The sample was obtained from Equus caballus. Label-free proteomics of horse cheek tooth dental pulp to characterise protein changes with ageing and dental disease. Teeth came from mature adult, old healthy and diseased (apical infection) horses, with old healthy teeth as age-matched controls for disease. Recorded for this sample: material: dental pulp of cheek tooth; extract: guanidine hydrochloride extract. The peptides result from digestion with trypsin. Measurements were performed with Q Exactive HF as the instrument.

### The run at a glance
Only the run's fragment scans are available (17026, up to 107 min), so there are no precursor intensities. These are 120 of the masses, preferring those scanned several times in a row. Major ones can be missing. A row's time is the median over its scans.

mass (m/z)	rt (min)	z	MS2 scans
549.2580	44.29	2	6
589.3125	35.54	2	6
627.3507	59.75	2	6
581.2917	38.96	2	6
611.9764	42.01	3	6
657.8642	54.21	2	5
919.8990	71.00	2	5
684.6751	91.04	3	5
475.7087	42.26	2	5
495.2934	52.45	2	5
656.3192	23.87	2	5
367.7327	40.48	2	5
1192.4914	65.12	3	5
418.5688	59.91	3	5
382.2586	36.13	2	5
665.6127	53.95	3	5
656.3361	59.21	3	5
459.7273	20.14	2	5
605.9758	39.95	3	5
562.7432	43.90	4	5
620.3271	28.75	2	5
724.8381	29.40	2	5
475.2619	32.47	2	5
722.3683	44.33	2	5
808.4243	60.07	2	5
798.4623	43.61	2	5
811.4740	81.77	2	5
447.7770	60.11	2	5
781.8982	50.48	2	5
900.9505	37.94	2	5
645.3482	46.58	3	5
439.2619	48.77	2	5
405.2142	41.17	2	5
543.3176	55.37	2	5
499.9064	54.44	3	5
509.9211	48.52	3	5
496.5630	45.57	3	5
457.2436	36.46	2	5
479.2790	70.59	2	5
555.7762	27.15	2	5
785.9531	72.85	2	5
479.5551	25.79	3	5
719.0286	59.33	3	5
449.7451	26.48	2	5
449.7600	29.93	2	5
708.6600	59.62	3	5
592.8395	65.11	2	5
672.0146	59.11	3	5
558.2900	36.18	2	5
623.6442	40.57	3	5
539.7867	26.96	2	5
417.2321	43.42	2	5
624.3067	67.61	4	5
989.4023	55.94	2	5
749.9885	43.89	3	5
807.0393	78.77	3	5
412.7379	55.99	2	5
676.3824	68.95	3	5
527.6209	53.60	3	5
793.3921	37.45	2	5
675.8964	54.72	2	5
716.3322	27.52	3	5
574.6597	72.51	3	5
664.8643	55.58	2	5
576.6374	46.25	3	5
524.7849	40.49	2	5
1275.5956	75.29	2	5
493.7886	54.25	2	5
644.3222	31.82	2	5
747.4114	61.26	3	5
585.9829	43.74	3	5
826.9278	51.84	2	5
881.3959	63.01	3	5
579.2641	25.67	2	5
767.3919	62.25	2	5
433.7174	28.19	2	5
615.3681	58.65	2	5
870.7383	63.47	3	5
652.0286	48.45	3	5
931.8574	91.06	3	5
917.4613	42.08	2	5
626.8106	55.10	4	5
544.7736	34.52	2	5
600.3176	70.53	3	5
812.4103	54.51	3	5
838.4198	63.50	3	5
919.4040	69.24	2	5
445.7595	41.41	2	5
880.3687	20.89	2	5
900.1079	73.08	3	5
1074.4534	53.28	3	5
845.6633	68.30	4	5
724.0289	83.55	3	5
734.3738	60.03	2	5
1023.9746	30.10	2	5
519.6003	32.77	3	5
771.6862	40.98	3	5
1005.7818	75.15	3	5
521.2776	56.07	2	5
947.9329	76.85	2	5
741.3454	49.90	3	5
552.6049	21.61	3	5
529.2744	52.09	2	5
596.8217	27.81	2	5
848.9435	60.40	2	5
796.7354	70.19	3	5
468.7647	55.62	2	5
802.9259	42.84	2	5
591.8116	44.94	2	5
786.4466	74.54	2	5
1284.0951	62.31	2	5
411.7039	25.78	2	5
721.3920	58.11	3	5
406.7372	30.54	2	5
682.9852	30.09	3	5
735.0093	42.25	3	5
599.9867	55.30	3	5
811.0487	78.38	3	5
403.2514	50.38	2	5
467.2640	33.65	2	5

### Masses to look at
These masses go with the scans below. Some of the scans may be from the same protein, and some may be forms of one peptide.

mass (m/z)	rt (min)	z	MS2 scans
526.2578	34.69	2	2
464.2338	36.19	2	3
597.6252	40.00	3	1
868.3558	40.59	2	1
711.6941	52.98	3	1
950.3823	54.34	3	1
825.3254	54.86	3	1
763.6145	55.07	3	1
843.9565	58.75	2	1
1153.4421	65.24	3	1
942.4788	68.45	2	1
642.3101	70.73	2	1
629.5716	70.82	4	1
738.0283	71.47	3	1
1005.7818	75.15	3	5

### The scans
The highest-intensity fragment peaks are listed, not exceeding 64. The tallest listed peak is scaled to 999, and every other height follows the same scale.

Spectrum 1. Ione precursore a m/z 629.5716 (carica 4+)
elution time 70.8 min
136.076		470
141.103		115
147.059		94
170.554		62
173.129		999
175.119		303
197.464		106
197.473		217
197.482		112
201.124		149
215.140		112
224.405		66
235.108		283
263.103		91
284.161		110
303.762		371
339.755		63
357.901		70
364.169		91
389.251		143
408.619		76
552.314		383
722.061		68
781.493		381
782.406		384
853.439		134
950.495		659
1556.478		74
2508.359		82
Fragment assignments: 175.12 [y1 +R] | 389.25 [y3 +TL] | 552.31 [y4 +Y] | 782.41 [y6 +TE] | 853.44 [y7 +A] | 950.50 [y8 +P] | 201.12 [b2 +TV] | 173.13 [a2] | 215.14 [internal-LT] | 235.11 [internal-YA] | 136.08 [imm Y]
Candidate: TVSGNTVEYALTSLEPATEYTLR
How sure: fairly high
Protein: Tenascin (TNC, A0A3Q2HD92)

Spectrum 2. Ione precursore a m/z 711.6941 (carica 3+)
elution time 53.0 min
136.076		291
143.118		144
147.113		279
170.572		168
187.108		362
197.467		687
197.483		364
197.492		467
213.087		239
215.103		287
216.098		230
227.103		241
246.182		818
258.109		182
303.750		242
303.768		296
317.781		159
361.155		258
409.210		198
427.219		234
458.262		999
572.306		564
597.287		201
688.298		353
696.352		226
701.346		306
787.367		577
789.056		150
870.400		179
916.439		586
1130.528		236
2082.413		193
Fragment assignments: -
Candidate: not identified

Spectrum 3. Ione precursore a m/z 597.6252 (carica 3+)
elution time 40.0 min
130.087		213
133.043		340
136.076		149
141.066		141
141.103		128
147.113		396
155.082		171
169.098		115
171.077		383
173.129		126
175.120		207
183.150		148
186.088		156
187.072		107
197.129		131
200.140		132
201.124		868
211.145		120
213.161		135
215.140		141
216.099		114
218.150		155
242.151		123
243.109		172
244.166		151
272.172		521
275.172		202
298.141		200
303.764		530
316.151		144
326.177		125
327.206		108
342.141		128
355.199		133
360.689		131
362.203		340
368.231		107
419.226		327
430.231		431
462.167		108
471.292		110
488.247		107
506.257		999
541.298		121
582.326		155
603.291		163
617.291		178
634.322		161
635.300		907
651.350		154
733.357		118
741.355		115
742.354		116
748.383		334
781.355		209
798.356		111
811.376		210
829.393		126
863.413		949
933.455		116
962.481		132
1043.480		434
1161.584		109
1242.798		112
Fragment assignments: 147.11 [y1 +K] | 218.15 [y2 +A] | 275.17 [y3 +G] | 362.20 [y4 +S] | 419.23 [y5 +G] | 506.26 [y6 +S] | 635.30 [y7 +E] | 748.38 [y8 +L] | 863.41 [y9 +D] | 962.48 [y10 +V] | 211.15 [b2 +LP] | 582.33 [b6] | 742.35 [b7 +C(cam)] | 829.39 [b8 +S] | 1043.48 [b10 +VD] | 130.09 [y1-NH3] | 200.14 [y2-H2O] | 201.12 [y2-NH3] | 488.25 [y6-H2O] | 617.29 [y7-H2O] | 811.38 [b8-H2O] | 183.15 [a2] | 197.13 [internal-PV] | 216.10 [internal-SQ] | 462.17 [internal-C(cam)SVD] | 133.04 [imm C(cam)]
Candidate: LPVGSQC(cam)SVDLESGSGAK
How sure: high
Protein: Tenascin (TNC, A0A3Q2HD92)

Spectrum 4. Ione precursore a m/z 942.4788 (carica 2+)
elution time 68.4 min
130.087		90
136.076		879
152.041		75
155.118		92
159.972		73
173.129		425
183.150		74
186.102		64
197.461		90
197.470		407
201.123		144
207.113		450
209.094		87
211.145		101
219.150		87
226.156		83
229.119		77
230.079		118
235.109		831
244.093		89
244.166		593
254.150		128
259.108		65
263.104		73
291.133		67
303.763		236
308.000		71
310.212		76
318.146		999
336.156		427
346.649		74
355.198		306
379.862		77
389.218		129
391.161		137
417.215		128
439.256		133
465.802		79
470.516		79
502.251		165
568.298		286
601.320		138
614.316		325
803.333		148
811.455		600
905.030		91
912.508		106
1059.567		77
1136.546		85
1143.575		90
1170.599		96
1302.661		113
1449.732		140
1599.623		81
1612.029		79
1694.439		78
Fragment assignments: 244.17 [y2 +PK] | 502.25 [y4 +EE] | 601.32 [y5 +V] | 811.46 [y7 +PL] | 912.51 [y8 +T] | 1059.57 [y9 +F] | 1302.66 [y11 +DQ] | 1449.73 [y12 +F] | 235.11 [b2 +YA] | 336.16 [b3 +T] | 130.09 [y1-NH3] | 226.16 [y2-H2O] | 355.20 [y3-H2O] | 1170.60 [y10-NH3] | 318.15 [b3-H2O] | 417.22 [b4-H2O] | 207.11 [a2] | 173.13 [internal-TV-CO] | 183.15 [internal-PL-CO] | 201.12 [internal-TV] | 211.15 [internal-PL] | 229.12 [internal-VE] | 244.09 [internal-DQ] | 263.10 [internal-FD] | 310.21 [internal-PLV] | 391.16 [internal-FDQ] | 439.26 [internal-PLVE] | 568.30 [internal-PLVEE] | 136.08 [imm Y]
Candidate: YATVFDQFTPLVEEPK
How sure: high
Protein: a variant or close relative of Albumin (ALB, P35747)

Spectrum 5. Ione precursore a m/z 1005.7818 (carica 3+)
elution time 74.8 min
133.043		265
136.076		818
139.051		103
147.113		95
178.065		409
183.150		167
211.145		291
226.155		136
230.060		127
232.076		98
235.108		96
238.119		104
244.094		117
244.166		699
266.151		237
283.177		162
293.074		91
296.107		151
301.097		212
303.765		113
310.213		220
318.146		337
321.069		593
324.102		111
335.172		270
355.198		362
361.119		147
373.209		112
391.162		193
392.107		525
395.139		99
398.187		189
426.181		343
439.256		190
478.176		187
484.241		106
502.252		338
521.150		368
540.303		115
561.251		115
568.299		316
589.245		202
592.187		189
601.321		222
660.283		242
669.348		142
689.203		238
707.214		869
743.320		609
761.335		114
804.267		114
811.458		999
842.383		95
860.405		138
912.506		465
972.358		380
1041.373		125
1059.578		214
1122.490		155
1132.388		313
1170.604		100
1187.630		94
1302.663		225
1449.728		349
Compared with scan 4, this peptide measures about 1131.38 Da heavier. Shared peaks include scan 4's y2, y4, y5, y7, y8, y9, y11 and y12.
Fragment assignments: 147.11 [y1 +K] | 244.17 [y2 +P] | 373.21 [y3 +E] | 502.25 [y4 +E] | 601.32 [y5 +V] | 811.46 [y7 +PL] | 912.51 [y8 +T] | 1059.58 [y9 +F] | 1187.63 [y10 +Q] | 1302.66 [y11 +D] | 1449.73 [y12 +F] | 321.07 [b2 +C(cam)C(cam)] | 392.11 [b3 +A] | 521.15 [b4 +E] | 592.19 [b5 +A] | 707.21 [b6 +D] | 804.27 [b7 +P] | 972.36 [b9 +PA] | 1132.39 [b10 +C(cam)] | 226.16 [y2-H2O] | 355.20 [y3-H2O] | 484.24 [y4-H2O] | 1170.60 [y10-NH3] | 689.20 [b6-H2O] | 133.04 [a1] | 293.07 [a2] | 183.15 [internal-PL-CO] | 211.15 [internal-PL] | 232.08 [internal-C(cam)A] | 235.11 [internal-YA] | 244.09 [internal-DQ] | 266.15 [internal-PPA] | 296.11 [internal-C(cam)Y-CO] | 310.21 [internal-PLV] | 324.10 [internal-C(cam)Y] | 361.12 [internal-C(cam)AE] | 391.16 [internal-FDQ] | 395.14 [internal-AC(cam)Y] | 426.18 [internal-PPAC(cam)] | 439.26 [internal-PLVE] | 568.30 [internal-PLVEE] | 589.25 [internal-PPAC(cam)Y] | 660.28 [internal-PPAC(cam)YA] | 136.08 [imm Y]
Candidate: C(cam)C(cam)AEADPPAC(cam)YATVFDQFTPLVEEPK
How sure: high
Protein: a variant or close relative of Albumin (ALB, P35747)

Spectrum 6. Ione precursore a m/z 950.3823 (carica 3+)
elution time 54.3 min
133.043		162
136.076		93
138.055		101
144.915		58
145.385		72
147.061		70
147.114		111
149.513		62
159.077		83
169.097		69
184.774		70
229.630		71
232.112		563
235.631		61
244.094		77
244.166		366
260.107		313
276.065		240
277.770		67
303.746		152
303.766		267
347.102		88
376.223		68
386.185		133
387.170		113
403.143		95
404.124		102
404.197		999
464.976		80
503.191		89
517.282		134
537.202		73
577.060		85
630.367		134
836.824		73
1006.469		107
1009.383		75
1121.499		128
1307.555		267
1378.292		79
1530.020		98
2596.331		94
Fragment assignments: 147.11 [y1 +K] | 244.17 [y2 +P] | 404.20 [y3 +C(cam)] | 517.28 [y4 +I] | 630.37 [y5 +L] | 1006.47 [y8 +C(cam)SE] | 1121.50 [y9 +D] | 1307.56 [y11 +GE] | 260.11 [b2 +C(cam)V] | 503.19 [b4 +EN] | 386.19 [y3-H2O] | 387.17 [y3-NH3] | 133.04 [a1] | 232.11 [a2] | 159.08 [internal-TG] | 244.09 [internal-EN] | 276.07 [internal-C(cam)D] | 347.10 [internal-C(cam)DA] | 404.12 [internal-NEC(cam)]
Candidate: C(cam)VENEC(cam)VC(cam)DAGFTGEDC(cam)SELIC(cam)PK
How sure: fairly high
Protein: Tenascin (TNC, A0A3Q2HD92)

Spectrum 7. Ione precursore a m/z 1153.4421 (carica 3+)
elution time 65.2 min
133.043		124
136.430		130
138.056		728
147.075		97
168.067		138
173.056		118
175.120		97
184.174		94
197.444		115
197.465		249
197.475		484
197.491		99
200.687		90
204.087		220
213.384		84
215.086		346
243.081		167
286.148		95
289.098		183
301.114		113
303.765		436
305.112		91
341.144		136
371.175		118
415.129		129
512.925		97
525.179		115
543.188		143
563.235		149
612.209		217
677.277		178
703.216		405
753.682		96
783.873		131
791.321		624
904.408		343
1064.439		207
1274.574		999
Fragment assignments: 175.12 [y1 +R] | 563.24 [y4 +C(cam)NN] | 677.28 [y5 +N] | 791.32 [y6 +N] | 904.41 [y7 +L] | 1064.44 [y8 +C(cam)] | 1274.57 [y10 +PL] | 243.08 [b2 +C(pyrocam)V] | 415.13 [b4 +DG] | 543.19 [b5 +Q] | 703.22 [b6 +C(cam)] | 525.18 [b5-H2O] | 215.09 [a2] | 173.06 [internal-DG] | 289.10 [internal-QC(cam)] | 301.11 [internal-DGQ] | 341.14 [internal-NEP] | 371.18 [internal-PLC(cam)] | 133.04 [imm C(cam)]
Candidate: C(pyrocam)VDGQC(cam)VC(cam)QDGFAGEDC(cam)NEPLC(cam)LNNC(cam)NNR
How sure: low
Protein: Tenascin (TNC, A0A3Q2HD92), if the peptide is right

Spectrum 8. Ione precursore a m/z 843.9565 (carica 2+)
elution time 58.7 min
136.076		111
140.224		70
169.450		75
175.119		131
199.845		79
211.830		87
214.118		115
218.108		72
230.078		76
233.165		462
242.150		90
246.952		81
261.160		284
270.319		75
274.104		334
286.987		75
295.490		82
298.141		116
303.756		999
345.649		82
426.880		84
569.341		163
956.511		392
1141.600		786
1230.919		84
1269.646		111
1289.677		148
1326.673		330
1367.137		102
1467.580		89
Fragment assignments: 175.12 [y1 +R] | 569.34 [y5] | 1141.60 [y10] | 1326.67 [y13 +GGA] | 261.16 [b2 +LF] | 233.17 [a2] | 214.12 [internal-VGG] | 298.14 [internal-PAE]
Candidate: LFVGGAPAEFQPSPLR picked at isotope +1
How sure: fairly high
Protein: Laminin subunit alpha-2 (LAMA2, A0A9L0S8T8)

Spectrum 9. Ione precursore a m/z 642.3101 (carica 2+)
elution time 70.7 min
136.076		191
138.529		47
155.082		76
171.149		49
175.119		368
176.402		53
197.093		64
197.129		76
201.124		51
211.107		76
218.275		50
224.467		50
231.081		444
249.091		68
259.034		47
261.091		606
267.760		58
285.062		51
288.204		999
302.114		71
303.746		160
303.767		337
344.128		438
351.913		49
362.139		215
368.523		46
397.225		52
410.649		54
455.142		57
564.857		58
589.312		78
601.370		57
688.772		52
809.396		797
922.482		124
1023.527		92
Fragment assignments: 175.12 [y1 +R] | 288.20 [y2 +I] | 589.31 [y4 +WD] | 809.40 [y6 +GY] | 922.48 [y7 +L] | 1023.53 [y8 +T] | 261.09 [b2 +(ac)-AM(ox)] | 362.14 [b3 +T] | 197.09 [b2-CH4SO] | 344.13 [b3-H2O] | 231.08 [internal-M(ox)T-H2O] | 249.09 [internal-M(ox)T] | 302.11 [internal-WD] | 136.08 [imm Y]
Candidate: (ac)-AM(ox)TLGYWDIR
How sure: high
Protein: Glutathione S-transferase (A0A3Q2I9R9)

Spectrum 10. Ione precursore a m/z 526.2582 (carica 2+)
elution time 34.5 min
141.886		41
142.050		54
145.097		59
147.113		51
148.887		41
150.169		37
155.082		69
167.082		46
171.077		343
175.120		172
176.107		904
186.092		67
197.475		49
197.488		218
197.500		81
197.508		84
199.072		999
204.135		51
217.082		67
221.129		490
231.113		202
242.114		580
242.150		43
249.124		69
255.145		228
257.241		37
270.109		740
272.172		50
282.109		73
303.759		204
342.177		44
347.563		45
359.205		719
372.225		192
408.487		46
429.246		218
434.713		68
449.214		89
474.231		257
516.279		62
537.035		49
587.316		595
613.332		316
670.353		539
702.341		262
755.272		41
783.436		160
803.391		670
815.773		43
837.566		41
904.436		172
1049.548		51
Fragment assignments: 175.12 [y1 +R] | 272.17 [y2 +P] | 359.21 [y3 +S] | 474.23 [y4 +D] | 587.32 [y5 +L] | 702.34 [y6 +D] | 803.39 [y7 +T] | 904.44 [y8 +T] | 249.12 [b2 +FT] | 255.15 [y2-NH3] | 342.18 [y3-NH3] | 231.11 [b2-H2O] | 221.13 [a2]
Candidate: FTTDLDSPR
How sure: high
Protein: Tenascin (TNC, A0A3Q2HD92)

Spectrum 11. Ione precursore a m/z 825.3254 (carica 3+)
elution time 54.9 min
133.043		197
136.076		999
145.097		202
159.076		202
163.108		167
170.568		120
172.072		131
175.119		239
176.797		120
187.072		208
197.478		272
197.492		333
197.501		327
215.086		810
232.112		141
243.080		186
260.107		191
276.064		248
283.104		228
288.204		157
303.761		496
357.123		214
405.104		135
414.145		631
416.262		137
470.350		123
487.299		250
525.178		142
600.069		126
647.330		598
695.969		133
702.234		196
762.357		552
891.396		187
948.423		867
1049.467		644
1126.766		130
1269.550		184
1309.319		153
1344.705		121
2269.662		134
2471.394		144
Fragment assignments: 175.12 [y1 +R] | 288.20 [y2 +L] | 416.26 [y3 +Q] | 487.30 [y4 +A] | 647.33 [y5 +C(cam)] | 762.36 [y6 +D] | 891.40 [y7 +E] | 948.42 [y8 +G] | 1049.47 [y9 +T] | 1269.55 [y11 +GY] | 260.11 [b2 +C(cam)V] | 357.12 [b3 +N(-nh3)] | 414.15 [b4 +G] | 702.23 [b6 +QC(cam)] | 525.18 [b5-NH3] | 133.04 [a1] | 232.11 [a2] | 159.08 [internal-TG] | 187.07 [internal-EG] | 276.06 [internal-C(cam)D] | 283.10 [internal-N(-nh3)GQ] | 136.08 [imm Y]
Candidate: C(cam)VN(-nh3)GQC(cam)VC(cam)DEGYTGEDC(cam)AQLR
How sure: medium
Alternative assignments: C(cam)VNGQ(-nh3)C(cam)VC(cam)DEGYTGEDC(cam)AQLR [very low]
The doubt is over which residue is modified.
Protein: Tenascin (TNC, A0A3Q2HD92), if the peptide is right

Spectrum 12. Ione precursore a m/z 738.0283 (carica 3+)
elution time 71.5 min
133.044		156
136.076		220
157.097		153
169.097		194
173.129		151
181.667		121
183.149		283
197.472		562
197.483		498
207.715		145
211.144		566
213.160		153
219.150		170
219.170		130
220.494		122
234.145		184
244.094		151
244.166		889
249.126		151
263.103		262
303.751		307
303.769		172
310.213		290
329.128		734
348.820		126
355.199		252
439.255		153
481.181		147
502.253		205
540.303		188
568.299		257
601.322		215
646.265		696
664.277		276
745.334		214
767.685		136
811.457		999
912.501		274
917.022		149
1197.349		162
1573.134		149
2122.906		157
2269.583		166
Compared with scan 4, this peptide measures about 328.12 Da heavier. Shared peaks include scan 4's y2, y4, y5, y7 and y8. Shifted by that mass: that scan's b3 to 664.28 (b6 here).
Fragment assignments: 244.17 [y2 +PK] | 502.25 [y4 +EE] | 601.32 [y5 +V] | 811.46 [y7 +PL] | 912.50 [y8 +T] | 169.10 [b2 +PA] | 329.13 [b3 +C(cam)] | 664.28 [b6 +YAT] | 355.20 [y3-H2O] | 646.27 [b6-H2O] | 745.33 [b7-H2O] | 183.15 [internal-PL-CO] | 211.14 [internal-PL] | 213.16 [internal-LV] | 244.09 [internal-DQ] | 249.13 [internal-FT] | 263.10 [internal-FD] | 310.21 [internal-PLV] | 439.26 [internal-PLVE] | 568.30 [internal-PLVEE] | 133.04 [imm C(cam)] | 136.08 [imm Y]
Candidate: PAC(cam)YATVFDQFTPLVEEPK
How sure: fairly high
Protein: a variant or close relative of Albumin (ALB, P35747)

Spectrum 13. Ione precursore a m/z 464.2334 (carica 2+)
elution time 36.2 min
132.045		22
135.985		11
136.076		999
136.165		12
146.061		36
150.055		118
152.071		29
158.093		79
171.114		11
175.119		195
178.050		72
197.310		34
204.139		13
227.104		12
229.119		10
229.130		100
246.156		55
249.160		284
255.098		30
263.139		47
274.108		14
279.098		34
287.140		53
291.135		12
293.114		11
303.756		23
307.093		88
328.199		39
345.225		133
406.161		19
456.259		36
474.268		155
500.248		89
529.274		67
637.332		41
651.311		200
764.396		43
Fragment assignments: 175.12 [y1 +R] | 246.16 [y2 +A] | 651.31 [y5 +EFE] | 764.40 [y6 +L] | 158.09 [y1-NH3] | 229.13 [y2-NH3] | 249.16 [a2] | 406.16 [internal-EFE] | 136.08 [imm Y]
Candidate: YLEFEAR
How sure: fairly high
Protein: Interleukin-2 receptor subunit beta (IL2RB, A0A9L0STH3)

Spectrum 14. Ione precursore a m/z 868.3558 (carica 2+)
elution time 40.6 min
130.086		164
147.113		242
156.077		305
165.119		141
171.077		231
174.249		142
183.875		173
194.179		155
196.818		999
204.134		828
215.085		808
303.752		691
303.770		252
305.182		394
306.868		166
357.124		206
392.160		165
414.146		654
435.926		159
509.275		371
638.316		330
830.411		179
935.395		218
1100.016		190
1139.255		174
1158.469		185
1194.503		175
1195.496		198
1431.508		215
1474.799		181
Fragment assignments: 147.11 [y1 +K] | 204.13 [y2 +G] | 305.18 [y3 +T] | 509.28 [y5 +GF] | 638.32 [y6 +E] | 935.40 [y8 +C(cam)H] | 1194.50 [y10 +C(cam)V] | 357.12 [b3 +C(cam)VN(-nh3)] | 414.15 [b4 +G] | 130.09 [y1-NH3] | 1195.50 [y10 13C]
Candidate: C(cam)VN(-nh3)GQC(cam)VC(cam)HEGFTGK
How sure: medium
Protein: Tenascin (TNC, A0A3Q2HD92), if the peptide is right

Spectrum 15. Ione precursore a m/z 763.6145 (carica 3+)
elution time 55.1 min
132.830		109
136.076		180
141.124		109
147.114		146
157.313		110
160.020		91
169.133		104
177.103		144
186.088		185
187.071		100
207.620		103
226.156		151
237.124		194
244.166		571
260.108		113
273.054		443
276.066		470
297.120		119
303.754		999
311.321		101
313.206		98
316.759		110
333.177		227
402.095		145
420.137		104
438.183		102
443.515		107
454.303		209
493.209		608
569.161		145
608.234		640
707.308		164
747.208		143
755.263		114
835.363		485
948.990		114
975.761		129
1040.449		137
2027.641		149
Fragment assignments: 147.11 [y1 +K] | 333.18 [y3 +GE] | 493.21 [y4 +C(cam)] | 608.23 [y5 +D] | 707.31 [y6 +V] | 835.36 [y8 +AG] | 273.05 [b2 +C(pyrocam)E] | 402.10 [b3 +E] | 747.21 [b6 +GQC(cam)] | 569.16 [b5-H2O] | 420.14 [internal-C(cam)VC(cam)]
Candidate: C(pyrocam)EEGQC(cam)VC(cam)DEGFAGVDC(cam)GEK
How sure: low
Protein: Tenascin (TNC, A0A3Q2HD92), if the peptide is right

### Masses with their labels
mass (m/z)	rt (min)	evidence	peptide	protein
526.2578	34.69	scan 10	FTTDLDSPR	TNC
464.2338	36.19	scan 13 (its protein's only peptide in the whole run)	YLEFEAR	IL2RB (rests on one peptide)
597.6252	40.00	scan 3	LPVGSQC(cam)SVDLESGSGAK	TNC
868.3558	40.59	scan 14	C(cam)VN(-nh3)GQC(cam)VC(cam)HEGFTGK (uncertain)	TNC, if the peptide is right
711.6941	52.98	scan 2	unknown	-
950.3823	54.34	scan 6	C(cam)VENEC(cam)VC(cam)DAGFTGEDC(cam)SELIC(cam)PK	TNC
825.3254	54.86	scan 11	C(cam)VN(-nh3)GQC(cam)VC(cam)DEGYTGEDC(cam)AQLR (uncertain)	TNC, if the peptide is right
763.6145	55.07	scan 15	C(pyrocam)EEGQC(cam)VC(cam)DEGFAGVDC(cam)GEK (only a guess)	TNC, if the peptide is right
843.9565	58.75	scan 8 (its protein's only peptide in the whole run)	LFVGGAPAEFQPSPLR picked at isotope +1	LAMA2 (rests on one peptide)
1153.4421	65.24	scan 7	C(pyrocam)VDGQC(cam)VC(cam)QDGFAGEDC(cam)NEPLC(cam)LNNC(cam)NNR (only a guess)	TNC, if the peptide is right
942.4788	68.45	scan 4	YATVFDQFTPLVEEPK	a variant or close relative of ALB
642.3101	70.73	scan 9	(ac)-AM(ox)TLGYWDIR	Glutathione S-transferase (A0A3Q2I9R9)
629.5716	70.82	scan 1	TVSGNTVEYALTSLEPATEYTLR	TNC
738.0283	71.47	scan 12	PAC(cam)YATVFDQFTPLVEEPK	a variant or close relative of ALB
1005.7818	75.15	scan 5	C(cam)C(cam)AEADPPAC(cam)YATVFDQFTPLVEEPK	a variant or close relative of ALB

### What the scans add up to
- Scans 1, 3, 6 and 10: 4 peptides of Tenascin (TNC, A0A3Q2HD92). These scans cover residues 58-75, 294-317, 2027-2049 and 2066-2074 of its 2384 residues. Scans 7, 11, 14 and 15 may belong here too.
- Scans 4, 5 and 12: 3 peptides of Albumin (ALB, P35747) or of its close relatives.